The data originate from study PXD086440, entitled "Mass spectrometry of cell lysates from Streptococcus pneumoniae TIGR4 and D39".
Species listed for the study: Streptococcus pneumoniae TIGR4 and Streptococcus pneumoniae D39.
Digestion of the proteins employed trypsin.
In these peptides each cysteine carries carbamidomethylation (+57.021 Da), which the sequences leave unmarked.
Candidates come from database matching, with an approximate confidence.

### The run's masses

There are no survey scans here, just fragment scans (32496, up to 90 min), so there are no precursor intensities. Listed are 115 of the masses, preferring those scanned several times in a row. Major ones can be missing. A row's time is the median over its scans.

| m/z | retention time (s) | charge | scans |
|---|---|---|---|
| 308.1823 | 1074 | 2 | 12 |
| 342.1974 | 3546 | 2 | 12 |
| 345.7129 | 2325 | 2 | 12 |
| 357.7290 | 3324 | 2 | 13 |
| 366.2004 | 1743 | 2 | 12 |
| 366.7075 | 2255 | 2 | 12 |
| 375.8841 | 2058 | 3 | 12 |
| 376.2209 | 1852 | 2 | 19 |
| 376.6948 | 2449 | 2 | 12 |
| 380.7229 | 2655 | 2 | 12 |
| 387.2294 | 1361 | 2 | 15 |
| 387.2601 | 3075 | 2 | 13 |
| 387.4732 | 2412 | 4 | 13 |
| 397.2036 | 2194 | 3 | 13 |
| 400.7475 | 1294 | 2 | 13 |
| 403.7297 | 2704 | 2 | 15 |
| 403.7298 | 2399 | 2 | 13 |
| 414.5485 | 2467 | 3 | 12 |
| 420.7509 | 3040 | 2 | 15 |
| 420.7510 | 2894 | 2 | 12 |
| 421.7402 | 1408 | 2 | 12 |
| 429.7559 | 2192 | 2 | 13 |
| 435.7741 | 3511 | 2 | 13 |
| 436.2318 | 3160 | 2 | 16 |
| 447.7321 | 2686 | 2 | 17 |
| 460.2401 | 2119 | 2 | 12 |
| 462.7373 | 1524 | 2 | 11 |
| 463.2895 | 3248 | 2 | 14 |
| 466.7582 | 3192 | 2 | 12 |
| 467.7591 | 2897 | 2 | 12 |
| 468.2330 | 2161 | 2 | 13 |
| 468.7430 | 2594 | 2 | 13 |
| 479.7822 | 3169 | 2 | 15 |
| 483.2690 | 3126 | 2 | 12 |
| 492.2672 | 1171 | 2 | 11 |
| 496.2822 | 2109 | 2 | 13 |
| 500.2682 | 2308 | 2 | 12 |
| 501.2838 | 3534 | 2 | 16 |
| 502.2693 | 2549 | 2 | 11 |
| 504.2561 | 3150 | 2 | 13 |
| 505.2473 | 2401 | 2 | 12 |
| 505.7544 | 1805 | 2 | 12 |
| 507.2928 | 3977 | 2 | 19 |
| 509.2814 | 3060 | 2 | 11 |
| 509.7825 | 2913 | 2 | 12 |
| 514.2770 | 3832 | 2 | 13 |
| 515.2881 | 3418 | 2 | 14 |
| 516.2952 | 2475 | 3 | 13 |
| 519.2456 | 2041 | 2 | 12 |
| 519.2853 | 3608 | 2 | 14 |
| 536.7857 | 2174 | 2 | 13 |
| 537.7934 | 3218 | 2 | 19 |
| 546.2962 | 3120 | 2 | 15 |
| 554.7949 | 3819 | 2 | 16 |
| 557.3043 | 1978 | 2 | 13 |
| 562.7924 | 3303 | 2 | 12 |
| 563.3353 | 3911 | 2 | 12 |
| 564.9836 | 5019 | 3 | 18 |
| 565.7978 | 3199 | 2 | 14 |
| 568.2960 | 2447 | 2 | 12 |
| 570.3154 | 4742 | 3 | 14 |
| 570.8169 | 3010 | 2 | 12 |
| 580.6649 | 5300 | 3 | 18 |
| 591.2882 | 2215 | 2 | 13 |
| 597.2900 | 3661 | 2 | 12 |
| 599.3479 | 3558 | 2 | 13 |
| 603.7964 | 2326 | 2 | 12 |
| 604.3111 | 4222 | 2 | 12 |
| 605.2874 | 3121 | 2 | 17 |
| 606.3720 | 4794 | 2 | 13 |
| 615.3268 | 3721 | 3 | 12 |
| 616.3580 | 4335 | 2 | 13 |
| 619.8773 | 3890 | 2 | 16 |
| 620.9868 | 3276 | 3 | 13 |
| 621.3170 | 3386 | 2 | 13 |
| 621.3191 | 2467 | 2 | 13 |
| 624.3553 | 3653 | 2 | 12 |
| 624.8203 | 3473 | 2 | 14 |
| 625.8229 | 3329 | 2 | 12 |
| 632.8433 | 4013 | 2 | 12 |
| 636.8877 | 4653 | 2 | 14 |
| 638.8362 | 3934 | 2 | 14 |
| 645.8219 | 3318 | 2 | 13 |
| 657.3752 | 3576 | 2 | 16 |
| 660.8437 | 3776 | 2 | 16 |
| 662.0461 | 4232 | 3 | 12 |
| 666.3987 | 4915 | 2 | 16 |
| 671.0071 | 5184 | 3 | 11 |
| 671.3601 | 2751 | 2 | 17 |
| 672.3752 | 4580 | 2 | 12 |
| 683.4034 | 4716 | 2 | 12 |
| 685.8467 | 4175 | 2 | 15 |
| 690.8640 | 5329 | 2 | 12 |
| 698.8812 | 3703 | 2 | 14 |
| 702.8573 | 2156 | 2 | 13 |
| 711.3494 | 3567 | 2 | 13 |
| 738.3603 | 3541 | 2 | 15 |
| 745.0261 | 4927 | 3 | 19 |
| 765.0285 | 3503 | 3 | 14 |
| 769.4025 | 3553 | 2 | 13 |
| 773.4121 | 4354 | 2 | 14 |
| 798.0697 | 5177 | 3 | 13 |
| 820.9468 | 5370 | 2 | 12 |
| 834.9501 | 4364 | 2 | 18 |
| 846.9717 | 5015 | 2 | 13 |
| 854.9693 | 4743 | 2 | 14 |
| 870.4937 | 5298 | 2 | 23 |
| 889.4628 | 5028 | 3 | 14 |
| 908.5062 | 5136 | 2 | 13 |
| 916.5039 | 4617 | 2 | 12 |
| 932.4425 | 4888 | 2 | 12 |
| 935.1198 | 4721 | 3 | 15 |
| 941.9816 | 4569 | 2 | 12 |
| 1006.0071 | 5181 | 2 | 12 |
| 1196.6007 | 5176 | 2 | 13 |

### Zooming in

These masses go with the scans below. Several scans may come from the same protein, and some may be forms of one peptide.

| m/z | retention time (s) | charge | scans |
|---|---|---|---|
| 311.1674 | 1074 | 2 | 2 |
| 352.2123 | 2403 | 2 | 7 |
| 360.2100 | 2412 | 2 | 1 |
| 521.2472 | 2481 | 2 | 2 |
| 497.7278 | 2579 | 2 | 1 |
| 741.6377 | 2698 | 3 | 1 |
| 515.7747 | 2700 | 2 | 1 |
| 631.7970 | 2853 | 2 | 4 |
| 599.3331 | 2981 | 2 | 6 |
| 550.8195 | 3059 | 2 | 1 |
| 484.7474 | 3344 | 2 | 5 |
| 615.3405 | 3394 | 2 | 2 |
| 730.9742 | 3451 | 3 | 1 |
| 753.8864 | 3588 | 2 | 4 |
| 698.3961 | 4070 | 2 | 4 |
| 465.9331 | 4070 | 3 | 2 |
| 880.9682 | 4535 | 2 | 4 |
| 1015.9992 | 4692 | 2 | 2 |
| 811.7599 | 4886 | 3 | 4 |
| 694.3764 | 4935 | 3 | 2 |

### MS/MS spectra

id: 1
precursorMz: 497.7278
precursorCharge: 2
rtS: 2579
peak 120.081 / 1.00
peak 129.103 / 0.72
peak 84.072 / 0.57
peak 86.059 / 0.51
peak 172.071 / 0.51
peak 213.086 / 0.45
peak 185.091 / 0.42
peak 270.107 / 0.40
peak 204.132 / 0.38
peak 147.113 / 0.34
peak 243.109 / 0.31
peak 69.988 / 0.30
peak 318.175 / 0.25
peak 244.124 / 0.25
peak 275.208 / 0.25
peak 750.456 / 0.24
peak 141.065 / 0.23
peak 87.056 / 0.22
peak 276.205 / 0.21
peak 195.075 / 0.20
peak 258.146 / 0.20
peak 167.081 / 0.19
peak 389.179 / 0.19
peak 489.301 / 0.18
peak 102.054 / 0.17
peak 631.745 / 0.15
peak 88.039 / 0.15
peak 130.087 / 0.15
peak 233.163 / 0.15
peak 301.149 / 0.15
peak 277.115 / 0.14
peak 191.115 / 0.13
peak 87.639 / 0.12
What each peak is: no ion series assigned
Best match: no reliable match

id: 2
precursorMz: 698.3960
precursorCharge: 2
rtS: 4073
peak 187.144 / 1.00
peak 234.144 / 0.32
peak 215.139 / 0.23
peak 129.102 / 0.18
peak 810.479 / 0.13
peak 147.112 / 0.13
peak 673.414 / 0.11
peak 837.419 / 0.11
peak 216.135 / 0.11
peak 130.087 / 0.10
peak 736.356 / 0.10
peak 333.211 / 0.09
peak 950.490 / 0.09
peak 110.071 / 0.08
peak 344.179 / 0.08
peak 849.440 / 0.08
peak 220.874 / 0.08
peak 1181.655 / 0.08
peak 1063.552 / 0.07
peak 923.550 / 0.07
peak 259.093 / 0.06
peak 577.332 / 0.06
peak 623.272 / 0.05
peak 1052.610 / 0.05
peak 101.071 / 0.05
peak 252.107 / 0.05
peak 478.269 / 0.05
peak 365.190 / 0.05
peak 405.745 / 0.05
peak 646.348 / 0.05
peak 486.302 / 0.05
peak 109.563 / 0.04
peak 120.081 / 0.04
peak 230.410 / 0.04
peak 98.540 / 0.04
What each peak is: 147.112: y(1) | 234.144: y(2) | 333.211: y(3) | 673.414: y(6) | 810.479: y(7) | 405.745: y(7)++ | 923.550: y(8) | 1052.610: y(9) | 1181.655: y(10) | 215.139: b(2) | 344.179: b(3) | 837.419: b(7) | 950.490: b(8) | 129.102: y(1)-H2O | 130.087: y(1)-NH3 | 216.135: y(2)-H2O | 187.144: a(2) | 252.107: int(HN) | 259.093: int(EE) | 365.190: int(LHN) | 110.071: Imm-H
Best match: TIEELHNLLVSK
Chance of being right: 99%
Next best: -
Source protein: Glutamyl-tRNA(Gln) amidotransferase subunit A (gatA, Q04M41)

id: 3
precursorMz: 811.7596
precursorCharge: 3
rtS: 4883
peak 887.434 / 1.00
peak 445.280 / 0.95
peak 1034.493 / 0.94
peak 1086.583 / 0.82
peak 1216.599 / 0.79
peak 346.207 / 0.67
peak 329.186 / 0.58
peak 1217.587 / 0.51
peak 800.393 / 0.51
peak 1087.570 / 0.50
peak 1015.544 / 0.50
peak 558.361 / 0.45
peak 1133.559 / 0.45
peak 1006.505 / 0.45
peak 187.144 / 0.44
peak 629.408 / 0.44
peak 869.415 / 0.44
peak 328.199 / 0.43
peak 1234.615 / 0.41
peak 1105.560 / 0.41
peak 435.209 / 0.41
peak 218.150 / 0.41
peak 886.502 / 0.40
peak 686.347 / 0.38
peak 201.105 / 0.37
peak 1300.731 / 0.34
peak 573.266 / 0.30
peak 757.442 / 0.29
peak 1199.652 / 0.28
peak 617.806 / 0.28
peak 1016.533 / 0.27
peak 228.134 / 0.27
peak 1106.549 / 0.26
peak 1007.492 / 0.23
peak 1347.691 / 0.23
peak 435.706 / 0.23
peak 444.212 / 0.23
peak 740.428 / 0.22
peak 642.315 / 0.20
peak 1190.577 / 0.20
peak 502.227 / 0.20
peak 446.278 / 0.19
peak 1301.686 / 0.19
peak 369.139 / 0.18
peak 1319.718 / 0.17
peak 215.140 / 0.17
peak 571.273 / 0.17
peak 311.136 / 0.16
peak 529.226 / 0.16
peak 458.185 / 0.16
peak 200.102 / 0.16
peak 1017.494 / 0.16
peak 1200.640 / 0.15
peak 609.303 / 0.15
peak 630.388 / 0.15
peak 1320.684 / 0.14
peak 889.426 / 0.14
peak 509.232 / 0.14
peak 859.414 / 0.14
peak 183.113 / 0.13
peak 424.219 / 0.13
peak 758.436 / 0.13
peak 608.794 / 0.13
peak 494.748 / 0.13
What each peak is: 218.150: y(2) | 346.207: y(3) | 445.280: y(4) | 558.361: y(5) | 629.408: y(6) | 886.502: y(8) | 1015.544: y(9) | 1086.583: y(10) | 1199.652: y(11) | 1300.731: y(12) | 502.227: b(4) | 573.266: b(5) | 686.347: b(6) | 800.393: b(7) | 887.434: b(8) | 444.212: b(8)++ | 1034.493: b(9) | 1133.559: b(10) | 1234.615: b(11) | 617.806: b(11)++ | 1347.691: b(12) | 328.199: y(3)-H2O | 329.186: y(3)-NH3 | 740.428: y(7)-NH3 | 869.415: b(8)-H2O | 435.209: b(8)-H2O++ | 435.706: b(8)-NH3++ | 509.232: b(9)-NH3++ | 1216.599: b(11)-H2O | 1217.587: b(11)-NH3 | 608.794: b(11)-H2O++ | 609.303: b(11)-NH3++ | 1105.560: a(10) | 187.144: int(TI-CO) | 200.102: int(QA) | 215.140: int(TI) | 228.134: int(LN)
Best match: SREEALNSFVTIAEEQALVQAK
Chance of being right: 99%
Next best: -
Source protein: Glutamyl-tRNA(Gln) amidotransferase subunit A (gatA, Q04M41)

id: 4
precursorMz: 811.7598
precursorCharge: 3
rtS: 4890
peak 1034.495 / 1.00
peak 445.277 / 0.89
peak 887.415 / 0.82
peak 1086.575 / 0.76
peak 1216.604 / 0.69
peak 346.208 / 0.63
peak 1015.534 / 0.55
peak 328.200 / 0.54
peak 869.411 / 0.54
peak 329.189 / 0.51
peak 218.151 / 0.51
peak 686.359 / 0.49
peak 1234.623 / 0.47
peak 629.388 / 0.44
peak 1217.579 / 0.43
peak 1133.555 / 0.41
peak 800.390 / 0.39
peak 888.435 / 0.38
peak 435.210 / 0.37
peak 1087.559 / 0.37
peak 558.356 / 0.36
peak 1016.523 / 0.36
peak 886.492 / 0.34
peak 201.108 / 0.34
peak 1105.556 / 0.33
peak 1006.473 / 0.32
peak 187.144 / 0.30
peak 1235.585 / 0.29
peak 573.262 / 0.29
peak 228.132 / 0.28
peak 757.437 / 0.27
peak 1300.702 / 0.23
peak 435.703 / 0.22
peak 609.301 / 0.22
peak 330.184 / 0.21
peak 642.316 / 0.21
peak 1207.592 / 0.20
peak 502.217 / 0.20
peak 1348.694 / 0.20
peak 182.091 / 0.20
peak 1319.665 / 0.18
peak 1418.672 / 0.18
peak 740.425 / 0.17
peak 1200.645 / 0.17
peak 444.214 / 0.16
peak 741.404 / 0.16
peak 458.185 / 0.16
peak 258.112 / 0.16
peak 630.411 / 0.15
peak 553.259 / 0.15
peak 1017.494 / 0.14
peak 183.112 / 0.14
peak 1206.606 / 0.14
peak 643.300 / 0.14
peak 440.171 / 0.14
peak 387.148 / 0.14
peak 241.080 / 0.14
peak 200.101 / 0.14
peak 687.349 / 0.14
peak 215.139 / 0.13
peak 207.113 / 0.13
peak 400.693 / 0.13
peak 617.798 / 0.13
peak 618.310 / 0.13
Same precursor as scan 3 and at about the same time. Recurring here: scan 3's y(2), y(3), y(4), y(5), y(8), y(9), y(10) and y(12).
What each peak is: 218.151: y(2) | 346.208: y(3) | 445.277: y(4) | 558.356: y(5) | 629.388: y(6) | 886.492: y(8) | 1015.534: y(9) | 1086.575: y(10) | 1300.702: y(12) | 502.217: b(4) | 573.262: b(5) | 686.359: b(6) | 800.390: b(7) | 400.693: b(7)++ | 887.415: b(8) | 444.214: b(8)++ | 1034.495: b(9) | 1133.555: b(10) | 1234.623: b(11) | 617.798: b(11)++ | 328.200: y(3)-H2O | 329.189: y(3)-NH3 | 740.425: y(7)-NH3 | 869.411: b(8)-H2O | 435.210: b(8)-H2O++ | 435.703: b(8)-NH3++ | 1216.604: b(11)-H2O | 1217.579: b(11)-NH3 | 609.301: b(11)-NH3++ | 1105.556: a(10) | 1206.606: a(11) | 187.144: int(TI-CO) | 200.101: int(QA) | 215.139: int(TI) | 228.132: int(LN) | 387.148: int(EEQ) | 458.185: int(AEEQ)
Best match: SREEALNSFVTIAEEQALVQAK
Chance of being right: 99%
Next best: -
Source protein: Glutamyl-tRNA(Gln) amidotransferase subunit A (gatA, Q04M41)

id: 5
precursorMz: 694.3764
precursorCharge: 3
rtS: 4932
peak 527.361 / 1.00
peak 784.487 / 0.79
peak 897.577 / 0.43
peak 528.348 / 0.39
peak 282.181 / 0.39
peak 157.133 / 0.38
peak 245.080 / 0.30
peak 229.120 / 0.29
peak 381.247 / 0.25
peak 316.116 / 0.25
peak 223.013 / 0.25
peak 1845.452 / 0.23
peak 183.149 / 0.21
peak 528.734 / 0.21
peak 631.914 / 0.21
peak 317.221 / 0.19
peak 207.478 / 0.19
What each peak is: 317.221: y(3) | 527.361: y(5) | 784.487: y(8) | 897.577: y(9) | 157.133: a(2) | 229.120: int(ID) | 282.181: int(PLA) | 316.116: int(DEA) | 381.247: int(GIPL)
Best match: AIDEAGIDADNVLSGIPLAVK
Chance of being right: 60%
Next best: -
Source protein: Glutamyl-tRNA(Gln) amidotransferase subunit A (gatA, Q04M41), if the peptide is right

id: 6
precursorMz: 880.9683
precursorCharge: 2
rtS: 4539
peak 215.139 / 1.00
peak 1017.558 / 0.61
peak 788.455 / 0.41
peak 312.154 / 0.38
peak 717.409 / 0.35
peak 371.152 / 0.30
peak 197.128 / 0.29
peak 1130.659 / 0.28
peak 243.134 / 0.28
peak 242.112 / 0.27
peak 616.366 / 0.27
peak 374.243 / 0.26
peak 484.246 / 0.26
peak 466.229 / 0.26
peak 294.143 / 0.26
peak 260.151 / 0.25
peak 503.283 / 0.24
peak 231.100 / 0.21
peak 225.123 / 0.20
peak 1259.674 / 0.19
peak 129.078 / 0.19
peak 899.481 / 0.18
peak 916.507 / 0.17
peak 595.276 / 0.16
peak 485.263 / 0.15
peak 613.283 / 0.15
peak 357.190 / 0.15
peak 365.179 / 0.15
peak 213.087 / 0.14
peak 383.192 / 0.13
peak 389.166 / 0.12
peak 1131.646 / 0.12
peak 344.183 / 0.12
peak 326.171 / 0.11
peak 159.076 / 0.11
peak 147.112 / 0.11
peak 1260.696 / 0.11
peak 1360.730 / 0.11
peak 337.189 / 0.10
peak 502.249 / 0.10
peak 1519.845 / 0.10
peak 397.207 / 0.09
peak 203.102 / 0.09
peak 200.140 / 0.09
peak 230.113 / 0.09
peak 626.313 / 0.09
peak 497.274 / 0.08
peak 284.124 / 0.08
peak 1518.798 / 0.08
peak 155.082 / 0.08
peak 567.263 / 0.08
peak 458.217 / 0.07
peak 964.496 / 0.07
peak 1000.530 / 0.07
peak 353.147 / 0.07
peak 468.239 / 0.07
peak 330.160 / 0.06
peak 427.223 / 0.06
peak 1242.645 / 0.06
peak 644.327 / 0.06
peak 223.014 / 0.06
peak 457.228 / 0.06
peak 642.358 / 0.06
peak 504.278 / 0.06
What each peak is: 147.112: y(1) | 374.243: y(3) | 503.283: y(4) | 616.366: y(5) | 717.409: y(6) | 788.455: y(7) | 916.507: y(8) | 1017.558: y(9) | 1130.659: y(10) | 1259.674: y(11) | 1360.730: y(12) | 1518.798: y(14) | 243.134: b(2) | 330.160: b(3) | 502.249: b(5) | 485.263: y(4)-H2O | 899.481: y(8)-NH3 | 1000.530: y(9)-NH3 | 1242.645: y(11)-NH3 | 225.123: b(2)-H2O | 312.154: b(3)-H2O | 383.192: b(4)-H2O | 484.246: b(5)-H2O | 613.283: b(6)-H2O | 215.139: a(2) | 159.076: int(SA) | 230.113: int(TQ) | 326.171: int(TEL-H2O) | 344.183: int(TEL) | 389.166: int(SATE)
Best match: EISATELTQATLENIK
Chance of being right: 99%
Next best: -
Source protein: Glutamyl-tRNA(Gln) amidotransferase subunit A (gatA, Q04M41)

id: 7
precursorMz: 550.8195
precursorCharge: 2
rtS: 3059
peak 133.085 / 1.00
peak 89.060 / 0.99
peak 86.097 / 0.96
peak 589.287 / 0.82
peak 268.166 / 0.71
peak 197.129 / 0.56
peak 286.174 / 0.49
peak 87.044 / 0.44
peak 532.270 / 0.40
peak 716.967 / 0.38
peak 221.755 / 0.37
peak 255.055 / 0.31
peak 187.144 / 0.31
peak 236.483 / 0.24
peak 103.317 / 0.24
What each peak is: 532.270: y(6) | 589.287: y(7) | 286.174: b(3) | 197.129: b(2)-H2O | 268.166: b(3)-H2O | 187.144: a(2) | 86.097: Imm-L/I
Best match: ITALIGPSGSGK
Chance of being right: 90%
Next best: -
Source protein: Phosphate import ATP-binding protein PstB 1 (pstB1, P63373) (or a close relative)

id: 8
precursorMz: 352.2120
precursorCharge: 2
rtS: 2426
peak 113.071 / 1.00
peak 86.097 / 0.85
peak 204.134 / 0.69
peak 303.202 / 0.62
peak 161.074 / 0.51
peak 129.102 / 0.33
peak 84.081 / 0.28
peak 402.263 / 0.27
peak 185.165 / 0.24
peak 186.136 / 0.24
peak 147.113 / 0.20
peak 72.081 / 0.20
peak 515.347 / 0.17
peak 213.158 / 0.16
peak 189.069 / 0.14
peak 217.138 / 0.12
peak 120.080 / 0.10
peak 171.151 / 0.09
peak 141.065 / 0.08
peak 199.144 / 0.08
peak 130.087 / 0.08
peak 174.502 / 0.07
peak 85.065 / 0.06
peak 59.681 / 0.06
What each peak is: 147.113: y(1) | 204.134: y(2) | 303.202: y(3) | 189.069: b(2) | 129.102: y(1)-H2O | 130.087: y(1)-NH3 | 161.074: a(2) | 171.151: int(VV-CO) | 185.165: int(IV-CO) | 199.144: int(VV) | 213.158: int(IV) | 72.081: Imm-V | 84.081: Imm-K-NH3 | 86.097: Imm-L/I
Best match: GMIVVGK
Chance of being right: 95%
Next best: -
Source protein: Glutamyl-tRNA(Gln) amidotransferase subunit A (gatA, Q04M41)

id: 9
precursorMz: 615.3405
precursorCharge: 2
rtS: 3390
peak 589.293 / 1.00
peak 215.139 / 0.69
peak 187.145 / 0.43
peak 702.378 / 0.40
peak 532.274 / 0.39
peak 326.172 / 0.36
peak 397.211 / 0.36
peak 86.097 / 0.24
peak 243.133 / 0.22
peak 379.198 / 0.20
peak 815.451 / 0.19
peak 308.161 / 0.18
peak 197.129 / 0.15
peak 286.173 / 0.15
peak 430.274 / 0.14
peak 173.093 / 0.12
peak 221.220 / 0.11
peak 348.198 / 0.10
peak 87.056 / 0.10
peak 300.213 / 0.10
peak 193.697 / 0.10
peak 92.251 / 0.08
What each peak is: 532.274: y(6) | 589.293: y(7) | 702.378: y(8) | 815.451: y(9) | 243.133: b(2) | 326.172: b(3)-H2O | 397.211: b(4)-H2O | 215.139: a(2) | 173.093: int(TA) | 86.097: Imm-L/I
Best match: EITALIGPSGSGK
Chance of being right: 90%
Next best: -
Source protein: Phosphate import ATP-binding protein PstB 1 (pstB1, P63373)

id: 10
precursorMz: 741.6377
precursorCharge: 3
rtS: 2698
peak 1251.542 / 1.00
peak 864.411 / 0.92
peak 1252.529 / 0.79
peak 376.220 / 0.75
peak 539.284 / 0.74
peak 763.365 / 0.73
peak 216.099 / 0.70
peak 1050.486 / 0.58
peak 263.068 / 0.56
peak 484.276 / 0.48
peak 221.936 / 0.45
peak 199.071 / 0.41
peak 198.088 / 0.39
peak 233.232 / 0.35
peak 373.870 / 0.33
What each peak is: 376.220: y(4) | 539.284: y(5) | 763.365: y(7) | 864.411: y(8) | 1050.486: y(10) | 1251.542: y(13) | 216.099: b(2) | 198.088: b(2)-H2O | 199.071: b(2)-NH3 | 263.068: int(M[+15.9949]D)
Best match: TNM[+15.9949]DEFAM[+15.9949]GGSGETSHYGATK
Chance of being right: 90%
Next best: -
Source protein: Glutamyl-tRNA(Gln) amidotransferase subunit A (gatA, Q04M41)

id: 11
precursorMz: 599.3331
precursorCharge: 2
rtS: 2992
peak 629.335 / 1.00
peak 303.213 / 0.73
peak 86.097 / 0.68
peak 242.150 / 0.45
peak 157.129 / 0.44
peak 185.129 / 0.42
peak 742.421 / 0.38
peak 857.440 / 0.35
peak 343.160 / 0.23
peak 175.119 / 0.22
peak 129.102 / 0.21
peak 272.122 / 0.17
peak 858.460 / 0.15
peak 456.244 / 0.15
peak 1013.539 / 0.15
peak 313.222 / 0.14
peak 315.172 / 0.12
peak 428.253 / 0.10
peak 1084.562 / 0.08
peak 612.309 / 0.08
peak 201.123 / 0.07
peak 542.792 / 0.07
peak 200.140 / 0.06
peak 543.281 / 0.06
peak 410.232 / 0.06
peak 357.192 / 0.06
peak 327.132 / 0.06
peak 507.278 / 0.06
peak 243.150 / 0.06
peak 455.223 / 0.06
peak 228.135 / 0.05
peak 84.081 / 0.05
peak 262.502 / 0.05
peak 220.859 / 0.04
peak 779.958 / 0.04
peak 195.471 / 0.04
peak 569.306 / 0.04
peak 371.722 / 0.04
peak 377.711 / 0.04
What each peak is: 175.119: y(1) | 303.213: y(2) | 629.335: y(5) | 315.172: y(5)++ | 742.421: y(6) | 857.440: y(7) | 1013.539: y(9) | 507.278: y(9)++ | 1084.562: y(10) | 542.792: y(10)++ | 185.129: b(2) | 242.150: b(3) | 456.244: b(5) | 612.309: y(5)-NH3 | 428.253: a(5) | 228.135: int(AGV) | 272.122: int(GVD) | 327.132: int(PND) | 343.160: int(AGVD) | 455.223: int(PNDK) | 84.081: Imm-K-NH3 | 86.097: Imm-L/I
Best match: IAGVDIPNDKR
Chance of being right: 99%
Next best: -
Source protein: Small ribosomal subunit protein uS13 (rpsM, Q04ML3)

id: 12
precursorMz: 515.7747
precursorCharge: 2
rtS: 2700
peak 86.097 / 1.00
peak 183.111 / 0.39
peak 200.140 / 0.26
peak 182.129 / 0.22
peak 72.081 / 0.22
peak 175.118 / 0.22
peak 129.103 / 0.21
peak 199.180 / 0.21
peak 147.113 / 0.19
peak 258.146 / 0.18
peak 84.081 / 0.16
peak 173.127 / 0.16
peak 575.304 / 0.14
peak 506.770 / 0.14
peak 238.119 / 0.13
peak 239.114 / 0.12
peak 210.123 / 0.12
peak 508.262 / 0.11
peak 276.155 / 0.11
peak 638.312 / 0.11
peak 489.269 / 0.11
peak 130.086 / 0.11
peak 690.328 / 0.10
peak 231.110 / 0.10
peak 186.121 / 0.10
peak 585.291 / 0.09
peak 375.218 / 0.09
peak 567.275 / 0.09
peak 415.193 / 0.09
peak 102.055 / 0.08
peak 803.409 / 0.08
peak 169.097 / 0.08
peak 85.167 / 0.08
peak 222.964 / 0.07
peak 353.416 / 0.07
What each peak is: 147.113: y(1) | 276.155: y(2) | 375.218: y(3) | 575.304: y(5) | 690.328: y(6) | 803.409: y(7) | 585.291: b(5) | 129.103: y(1)-H2O | 130.086: y(1)-NH3 | 258.146: y(2)-H2O | 210.123: b(2)-H2O | 567.275: b(5)-H2O | 638.312: b(6)-H2O | 200.140: a(2) | 506.770: precursor-H2O++ | 72.081: Imm-V | 84.081: Imm-K-NH3 | 86.097: Imm-L/I | 102.055: Imm-E
Best match: QVLDEAVEK
Chance of being right: 99%
Next best: -
Source protein: Phosphate import ATP-binding protein PstB 1 (pstB1, P63373)

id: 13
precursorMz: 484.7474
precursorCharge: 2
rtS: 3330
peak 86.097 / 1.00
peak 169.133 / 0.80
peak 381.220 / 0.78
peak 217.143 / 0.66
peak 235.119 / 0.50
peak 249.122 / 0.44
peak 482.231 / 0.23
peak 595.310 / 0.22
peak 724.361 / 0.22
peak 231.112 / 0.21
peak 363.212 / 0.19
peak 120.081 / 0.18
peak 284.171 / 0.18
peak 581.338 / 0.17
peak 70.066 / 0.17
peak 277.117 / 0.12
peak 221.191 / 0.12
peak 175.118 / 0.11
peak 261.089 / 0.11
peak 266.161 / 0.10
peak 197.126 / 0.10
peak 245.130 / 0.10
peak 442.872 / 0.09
What each peak is: 175.118: y(1) | 482.231: y(4) | 595.310: y(5) | 724.361: y(6) | 245.130: b(2) | 86.097: Imm-L/I
Best match: LMEIGSYR
Chance of being right: 99%
Next best: -
Source protein: Small ribosomal subunit protein uS13 (rpsM, Q04ML3)

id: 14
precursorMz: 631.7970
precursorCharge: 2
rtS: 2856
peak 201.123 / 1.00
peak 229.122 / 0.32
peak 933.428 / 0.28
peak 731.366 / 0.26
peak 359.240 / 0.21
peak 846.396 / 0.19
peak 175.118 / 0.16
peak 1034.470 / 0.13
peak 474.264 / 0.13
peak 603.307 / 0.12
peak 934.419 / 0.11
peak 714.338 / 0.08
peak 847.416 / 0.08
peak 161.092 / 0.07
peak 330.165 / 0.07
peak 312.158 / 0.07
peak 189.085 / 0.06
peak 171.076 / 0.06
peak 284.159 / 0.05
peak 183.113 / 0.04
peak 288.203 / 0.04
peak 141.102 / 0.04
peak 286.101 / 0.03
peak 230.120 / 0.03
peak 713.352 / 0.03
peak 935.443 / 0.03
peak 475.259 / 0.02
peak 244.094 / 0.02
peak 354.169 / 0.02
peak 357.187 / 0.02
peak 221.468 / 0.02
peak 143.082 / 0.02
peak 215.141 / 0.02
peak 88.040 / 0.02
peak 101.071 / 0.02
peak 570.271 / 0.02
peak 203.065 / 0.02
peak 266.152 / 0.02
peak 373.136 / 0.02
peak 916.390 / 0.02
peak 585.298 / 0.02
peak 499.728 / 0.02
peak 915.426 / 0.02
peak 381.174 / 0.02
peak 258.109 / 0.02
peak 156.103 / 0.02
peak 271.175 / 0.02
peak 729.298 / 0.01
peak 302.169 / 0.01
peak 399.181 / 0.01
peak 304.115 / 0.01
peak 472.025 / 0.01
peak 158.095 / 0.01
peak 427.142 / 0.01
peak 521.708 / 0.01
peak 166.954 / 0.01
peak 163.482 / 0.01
What each peak is: 175.118: y(1) | 288.203: y(2) | 359.240: y(3) | 474.264: y(4) | 603.307: y(5) | 731.366: y(6) | 846.396: y(7) | 933.428: y(8) | 1034.470: y(9) | 229.122: b(2) | 330.165: b(3) | 158.095: y(1)-NH3 | 271.175: y(2)-NH3 | 585.298: y(5)-H2O | 713.352: y(6)-H2O | 714.338: y(6)-NH3 | 357.187: y(6)-H2O++ | 915.426: y(8)-H2O | 916.390: y(8)-NH3 | 312.158: b(3)-H2O | 399.181: b(4)-H2O | 88.040: a(1) | 201.123: a(2) | 302.169: a(3) | 161.092: int(TS-CO) | 171.076: int(TS-H2O) | 189.085: int(TS) | 203.065: int(SD) | 215.141: int(LT) | 244.094: int(DQ) | 258.109: int(QE) | 286.101: int(TSD-H2O) | 304.115: int(TSD) | 373.136: int(DQE) | 101.071: Imm-Q
Best match: DLTSDQEDAIR
Chance of being right: 99%
Next best: -
Source protein: Small ribosomal subunit protein uS13 (rpsM, Q04ML3)

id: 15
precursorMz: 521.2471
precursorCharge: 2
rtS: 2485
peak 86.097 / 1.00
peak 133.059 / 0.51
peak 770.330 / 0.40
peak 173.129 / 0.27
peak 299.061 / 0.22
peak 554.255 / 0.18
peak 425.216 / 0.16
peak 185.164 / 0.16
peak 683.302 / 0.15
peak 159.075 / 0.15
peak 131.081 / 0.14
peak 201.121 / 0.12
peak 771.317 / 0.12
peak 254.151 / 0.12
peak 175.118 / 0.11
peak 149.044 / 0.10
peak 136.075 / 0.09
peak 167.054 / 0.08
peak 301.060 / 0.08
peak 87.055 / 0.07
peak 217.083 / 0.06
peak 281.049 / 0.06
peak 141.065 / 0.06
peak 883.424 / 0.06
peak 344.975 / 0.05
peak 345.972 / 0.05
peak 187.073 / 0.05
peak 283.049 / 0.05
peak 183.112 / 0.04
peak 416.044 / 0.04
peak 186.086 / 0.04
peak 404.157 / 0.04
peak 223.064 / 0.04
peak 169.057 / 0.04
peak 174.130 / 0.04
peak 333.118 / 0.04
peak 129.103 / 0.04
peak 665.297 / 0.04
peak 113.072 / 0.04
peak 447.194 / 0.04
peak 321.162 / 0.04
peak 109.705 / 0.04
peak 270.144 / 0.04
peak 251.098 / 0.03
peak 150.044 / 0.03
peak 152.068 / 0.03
What each peak is: 175.118: y(1) | 425.216: y(3) | 554.255: y(4) | 683.302: y(5) | 770.330: y(6) | 883.424: y(7) | 159.075: b(2) | 321.162: y(2)-NH3 | 665.297: y(5)-H2O | 141.065: b(2)-H2O | 254.151: b(3)-H2O | 131.081: a(2) | 173.129: int(SL-CO) | 183.112: int(SL-H2O) | 201.121: int(SL) | 217.083: int(SE) | 86.097: Imm-L/I | 136.075: Imm-Y
Best match: ASLSEESYR
Chance of being right: 99%
Next best: -
Source protein: Peptide methionine sulfoxide reductase MsrA/MsrB 1 (msrAB1, P0A3Q9)

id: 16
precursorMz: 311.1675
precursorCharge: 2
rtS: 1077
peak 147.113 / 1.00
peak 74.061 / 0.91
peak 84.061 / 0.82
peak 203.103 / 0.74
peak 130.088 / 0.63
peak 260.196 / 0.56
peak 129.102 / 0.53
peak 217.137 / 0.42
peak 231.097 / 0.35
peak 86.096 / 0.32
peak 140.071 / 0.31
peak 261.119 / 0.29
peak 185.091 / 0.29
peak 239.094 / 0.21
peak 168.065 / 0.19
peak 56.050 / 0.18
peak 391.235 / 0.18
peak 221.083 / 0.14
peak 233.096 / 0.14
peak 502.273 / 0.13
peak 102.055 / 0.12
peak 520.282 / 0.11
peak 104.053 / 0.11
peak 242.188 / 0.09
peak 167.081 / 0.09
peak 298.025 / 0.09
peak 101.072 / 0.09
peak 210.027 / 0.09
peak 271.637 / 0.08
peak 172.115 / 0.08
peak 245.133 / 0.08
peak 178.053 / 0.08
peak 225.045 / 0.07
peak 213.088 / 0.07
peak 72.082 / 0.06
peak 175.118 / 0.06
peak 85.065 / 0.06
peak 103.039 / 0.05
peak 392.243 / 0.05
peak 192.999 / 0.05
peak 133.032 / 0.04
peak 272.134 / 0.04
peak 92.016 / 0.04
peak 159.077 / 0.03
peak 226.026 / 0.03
What each peak is: no ion series assigned
Best match: unassigned

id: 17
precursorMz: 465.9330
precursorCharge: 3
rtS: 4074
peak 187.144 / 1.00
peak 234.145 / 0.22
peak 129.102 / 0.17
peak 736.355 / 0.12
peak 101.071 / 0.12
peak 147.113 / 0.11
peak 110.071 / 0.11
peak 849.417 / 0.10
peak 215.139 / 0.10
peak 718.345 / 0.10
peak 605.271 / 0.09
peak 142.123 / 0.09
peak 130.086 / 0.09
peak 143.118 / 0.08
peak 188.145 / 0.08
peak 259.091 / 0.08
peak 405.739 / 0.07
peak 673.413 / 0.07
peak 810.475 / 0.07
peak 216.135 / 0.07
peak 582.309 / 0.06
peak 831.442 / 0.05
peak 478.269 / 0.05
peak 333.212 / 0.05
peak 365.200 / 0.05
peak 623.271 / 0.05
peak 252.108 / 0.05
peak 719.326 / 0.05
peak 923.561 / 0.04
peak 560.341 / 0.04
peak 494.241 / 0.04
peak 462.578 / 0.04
The same neutral mass as scan 2, in a different charge state and at about the same time. Shared peaks include that scan's b(2), y(1), y(2), y(3), y(6), y(7), y(7)++ and y(8).
What each peak is: 147.113: y(1) | 234.145: y(2) | 333.212: y(3) | 673.413: y(6) | 810.475: y(7) | 405.739: y(7)++ | 923.561: y(8) | 215.139: b(2) | 129.102: y(1)-H2O | 130.086: y(1)-NH3 | 216.135: y(2)-H2O | 187.144: a(2) | 252.108: int(HN) | 259.091: int(EE) | 110.071: Imm-H | 188.145: a(2) isotope
Best match: TIEELHNLLVSK
Chance of being right: 99%
Next best: -
Source protein: Glutamyl-tRNA(Gln) amidotransferase subunit A (gatA, Q04M41)

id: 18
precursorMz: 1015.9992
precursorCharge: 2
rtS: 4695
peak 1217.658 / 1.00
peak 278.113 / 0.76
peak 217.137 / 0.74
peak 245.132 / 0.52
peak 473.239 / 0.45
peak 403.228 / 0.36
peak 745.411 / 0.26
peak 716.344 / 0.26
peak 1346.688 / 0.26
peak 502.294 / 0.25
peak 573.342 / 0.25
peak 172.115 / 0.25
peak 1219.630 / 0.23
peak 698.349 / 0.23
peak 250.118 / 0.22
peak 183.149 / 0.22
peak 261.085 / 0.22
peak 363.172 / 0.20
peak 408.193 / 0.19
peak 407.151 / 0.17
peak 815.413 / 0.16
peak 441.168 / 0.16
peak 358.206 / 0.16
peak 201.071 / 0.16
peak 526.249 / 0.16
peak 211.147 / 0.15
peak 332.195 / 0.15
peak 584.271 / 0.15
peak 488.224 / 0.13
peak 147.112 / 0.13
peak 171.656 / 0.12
What each peak is: 147.112: y(1) | 332.195: y(3) | 403.228: y(4) | 502.294: y(5) | 573.342: y(6) | 745.411: y(8) | 1217.658: y(12) | 1346.688: y(13) | 245.132: b(2) | 408.193: b(3) | 217.137: a(2) | 250.118: int(YN-CO) | 278.113: int(YN) | 473.239: int(PIFD)
Best match: MLYNYEPIFDATAVANAK
Chance of being right: 99%
Next best: -
Source protein: Glutamyl-tRNA(Gln) amidotransferase subunit A (gatA, Q04M41)

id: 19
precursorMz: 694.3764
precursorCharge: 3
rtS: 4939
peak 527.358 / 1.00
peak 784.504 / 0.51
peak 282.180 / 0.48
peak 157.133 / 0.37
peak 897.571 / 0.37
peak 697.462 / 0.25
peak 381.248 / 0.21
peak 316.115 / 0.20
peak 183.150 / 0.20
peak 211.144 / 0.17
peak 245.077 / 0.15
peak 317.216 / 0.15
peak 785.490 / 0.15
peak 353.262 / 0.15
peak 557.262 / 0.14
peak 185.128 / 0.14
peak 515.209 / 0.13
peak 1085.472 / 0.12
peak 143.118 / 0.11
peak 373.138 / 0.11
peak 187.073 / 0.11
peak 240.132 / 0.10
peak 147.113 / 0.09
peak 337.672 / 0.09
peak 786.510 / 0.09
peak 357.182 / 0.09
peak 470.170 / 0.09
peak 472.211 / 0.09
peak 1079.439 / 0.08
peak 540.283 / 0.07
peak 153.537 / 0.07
What each peak is: 147.113: y(1) | 317.216: y(3) | 527.358: y(5) | 697.462: y(7) | 784.504: y(8) | 897.571: y(9) | 185.128: b(2) | 557.262: b(6) | 1085.472: b(11) | 157.133: a(2) | 183.150: int(IP-CO) | 187.073: int(DA) | 211.144: int(IP) | 245.077: int(DE) | 282.180: int(PLA) | 316.115: int(DEA) | 373.138: int(DEAG) | 381.248: int(GIPL)
Best match: AIDEAGIDADNVLSGIPLAVK
Chance of being right: 90%
Next best: -
Source protein: Glutamyl-tRNA(Gln) amidotransferase subunit A (gatA, Q04M41)

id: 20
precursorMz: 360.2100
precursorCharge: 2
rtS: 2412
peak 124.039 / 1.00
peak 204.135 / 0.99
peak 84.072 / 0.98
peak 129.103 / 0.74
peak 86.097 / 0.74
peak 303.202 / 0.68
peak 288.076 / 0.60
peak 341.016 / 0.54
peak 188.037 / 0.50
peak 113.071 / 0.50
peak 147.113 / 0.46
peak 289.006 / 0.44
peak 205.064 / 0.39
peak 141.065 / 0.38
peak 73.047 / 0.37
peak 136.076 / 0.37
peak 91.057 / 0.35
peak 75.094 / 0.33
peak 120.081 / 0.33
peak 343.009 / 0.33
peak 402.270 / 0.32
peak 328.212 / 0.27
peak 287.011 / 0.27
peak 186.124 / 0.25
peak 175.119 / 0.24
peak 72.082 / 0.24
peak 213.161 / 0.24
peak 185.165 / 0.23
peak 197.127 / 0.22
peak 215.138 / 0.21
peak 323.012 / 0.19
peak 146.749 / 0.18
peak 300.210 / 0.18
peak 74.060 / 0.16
Against scan 8, the neutral mass is about 16.00 Da heavier. Shared peaks include that scan's y(1), y(2) and y(3). Shifted by that mass: that scan's b(2) to 205.064.
What each peak is: 147.113: y(1) | 204.135: y(2) | 303.202: y(3) | 402.270: y(4) | 205.064: b(2) | 129.103: y(1)-H2O | 186.124: y(2)-H2O | 141.065: b(2)-CH4SO | 328.212: precursor-CH4SO++ | 72.082: Imm-V | 86.097: Imm-L/I
Best match: GM[+15.9949]IVVGK
Chance of being right: 99%
Next best: -
Source protein: Glutamyl-tRNA(Gln) amidotransferase subunit A (gatA, Q04M41)

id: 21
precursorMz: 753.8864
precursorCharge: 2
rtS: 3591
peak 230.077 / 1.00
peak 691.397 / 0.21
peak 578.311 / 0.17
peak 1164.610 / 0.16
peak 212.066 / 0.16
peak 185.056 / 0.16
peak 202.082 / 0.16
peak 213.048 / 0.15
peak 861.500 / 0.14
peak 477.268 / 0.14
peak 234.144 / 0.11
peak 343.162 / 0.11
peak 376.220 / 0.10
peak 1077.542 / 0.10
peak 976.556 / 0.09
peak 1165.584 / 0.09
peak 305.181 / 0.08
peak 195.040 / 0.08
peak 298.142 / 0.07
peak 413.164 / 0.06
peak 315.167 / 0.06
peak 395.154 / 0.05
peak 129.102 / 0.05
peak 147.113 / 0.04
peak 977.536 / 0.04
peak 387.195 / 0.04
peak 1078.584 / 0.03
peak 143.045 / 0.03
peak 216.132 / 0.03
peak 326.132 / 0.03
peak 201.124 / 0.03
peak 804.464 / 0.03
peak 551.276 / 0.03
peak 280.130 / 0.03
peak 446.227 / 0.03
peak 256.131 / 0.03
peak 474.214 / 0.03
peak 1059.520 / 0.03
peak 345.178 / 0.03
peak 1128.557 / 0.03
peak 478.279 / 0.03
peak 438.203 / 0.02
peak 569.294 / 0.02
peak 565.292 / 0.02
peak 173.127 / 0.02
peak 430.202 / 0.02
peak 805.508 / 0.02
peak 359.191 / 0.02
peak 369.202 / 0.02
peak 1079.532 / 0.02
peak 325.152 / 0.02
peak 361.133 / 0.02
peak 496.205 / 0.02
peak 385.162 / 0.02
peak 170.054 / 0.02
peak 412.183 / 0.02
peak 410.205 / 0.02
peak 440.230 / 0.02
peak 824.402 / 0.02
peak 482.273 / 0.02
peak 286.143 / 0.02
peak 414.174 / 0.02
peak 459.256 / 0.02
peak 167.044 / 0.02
What each peak is: 147.113: y(1) | 234.144: y(2) | 305.181: y(3) | 376.220: y(4) | 477.268: y(5) | 578.311: y(6) | 691.397: y(7) | 861.500: y(9) | 1164.610: y(12) | 230.077: b(2) | 343.162: b(3) | 129.102: y(1)-H2O | 216.132: y(2)-H2O | 359.191: y(4)-NH3 | 459.256: y(5)-H2O | 212.066: b(2)-H2O | 213.048: b(2)-NH3 | 325.152: b(3)-H2O | 326.132: b(3)-NH3 | 412.183: b(4)-H2O | 413.164: b(4)-NH3 | 202.082: a(2) | 315.167: a(3) | 173.127: int(IS-CO) | 201.124: int(IS) | 345.178: int(TTAA) | 361.133: int(STDG)
Best match: DNISTDGILTTAASK
Chance of being right: 99%
Next best: -
Source protein: Glutamyl-tRNA(Gln) amidotransferase subunit A (gatA, Q04M41)

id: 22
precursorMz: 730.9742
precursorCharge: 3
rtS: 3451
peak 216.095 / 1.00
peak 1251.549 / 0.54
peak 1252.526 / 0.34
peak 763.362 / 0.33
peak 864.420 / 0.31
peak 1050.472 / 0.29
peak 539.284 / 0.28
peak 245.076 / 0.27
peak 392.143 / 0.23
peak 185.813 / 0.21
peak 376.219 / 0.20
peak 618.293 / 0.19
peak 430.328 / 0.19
Relative to scan 10, the neutral mass is about 31.99 Da lighter. Shared peaks include that scan's b(2), y(4), y(5), y(7), y(8), y(10) and y(13).
What each peak is: 376.219: y(4) | 539.284: y(5) | 763.362: y(7) | 864.420: y(8) | 1050.472: y(10) | 1251.549: y(13) | 216.095: b(2) | 245.076: int(DE) | 392.143: int(DEF)
Best match: TNMDEFAMGGSGETSHYGATK
Chance of being right: 90%
Next best: -
Source protein: Glutamyl-tRNA(Gln) amidotransferase subunit A (gatA, Q04M41)

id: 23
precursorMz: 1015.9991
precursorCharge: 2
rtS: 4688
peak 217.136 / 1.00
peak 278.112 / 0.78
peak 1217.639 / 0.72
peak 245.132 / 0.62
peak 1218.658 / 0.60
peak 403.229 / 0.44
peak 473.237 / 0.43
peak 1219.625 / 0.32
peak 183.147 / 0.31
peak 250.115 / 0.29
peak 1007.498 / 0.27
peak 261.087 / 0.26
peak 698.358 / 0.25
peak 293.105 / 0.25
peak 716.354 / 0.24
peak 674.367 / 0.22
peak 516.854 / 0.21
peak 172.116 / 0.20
The same precursor as scan 18 and at about the same time. The peaks in common include that scan's b(2), y(4) and y(12).
What each peak is: 403.229: y(4) | 1007.498: y(10) | 1217.639: y(12) | 245.132: b(2) | 217.136: a(2) | 278.112: int(YN) | 473.237: int(PIFD)
Best match: MLYNYEPIFDATAVANAK
Chance of being right: 60%
Next best: -
Source protein: Glutamyl-tRNA(Gln) amidotransferase subunit A (gatA, Q04M41), if the peptide is right

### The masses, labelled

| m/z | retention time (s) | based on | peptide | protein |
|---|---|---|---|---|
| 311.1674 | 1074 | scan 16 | unknown | - |
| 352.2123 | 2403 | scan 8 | GMIVVGK | gatA |
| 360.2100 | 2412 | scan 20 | GM[+15.9949]IVVGK | gatA |
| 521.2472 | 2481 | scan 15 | ASLSEESYR | msrAB1 |
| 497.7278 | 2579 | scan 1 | unknown | - |
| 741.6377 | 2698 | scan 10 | TNM[+15.9949]DEFAM[+15.9949]GGSGETSHYGATK | gatA |
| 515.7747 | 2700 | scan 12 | QVLDEAVEK | pstB1 |
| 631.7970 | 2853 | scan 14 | DLTSDQEDAIR | rpsM |
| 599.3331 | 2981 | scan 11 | IAGVDIPNDKR | rpsM |
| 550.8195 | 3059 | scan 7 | ITALIGPSGSGK | pstB1 (or a close relative) |
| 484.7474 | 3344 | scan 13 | LMEIGSYR | rpsM |
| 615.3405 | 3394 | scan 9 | EITALIGPSGSGK | pstB1 |
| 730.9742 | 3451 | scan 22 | TNMDEFAMGGSGETSHYGATK | gatA |
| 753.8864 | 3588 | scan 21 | DNISTDGILTTAASK | gatA |
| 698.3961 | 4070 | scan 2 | TIEELHNLLVSK | gatA |
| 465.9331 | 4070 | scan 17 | TIEELHNLLVSK | gatA |
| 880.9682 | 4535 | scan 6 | EISATELTQATLENIK | gatA |
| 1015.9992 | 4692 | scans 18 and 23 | MLYNYEPIFDATAVANAK | gatA |
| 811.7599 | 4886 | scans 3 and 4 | SREEALNSFVTIAEEQALVQAK | gatA |
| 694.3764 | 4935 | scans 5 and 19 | AIDEAGIDADNVLSGIPLAVK | gatA |

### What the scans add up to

- Scans 2, 3, 4, 6, 8, 10, 17, 18, 19, 20, 21 and 22: 8 peptides of Glutamyl-tRNA(Gln) amidotransferase subunit A (gatA, Q04M41). These scans cover residues 7-110 and 113-140 of its 488 residues. Scans 5 and 23 may belong here too.
- Scans 7, 9 and 12: 3 peptides of Phosphate import ATP-binding protein PstB 1 (pstB1, P63373). These scans cover residues 32-44 and 119-127 of its 252 residues. 1 of the peptides could also come from a close relative.
- Scans 11, 13 and 14: 3 peptides of Small ribosomal subunit protein uS13 (rpsM, Q04ML3). These scans cover residues 4-14, 47-57 and 80-87 of its 121 residues.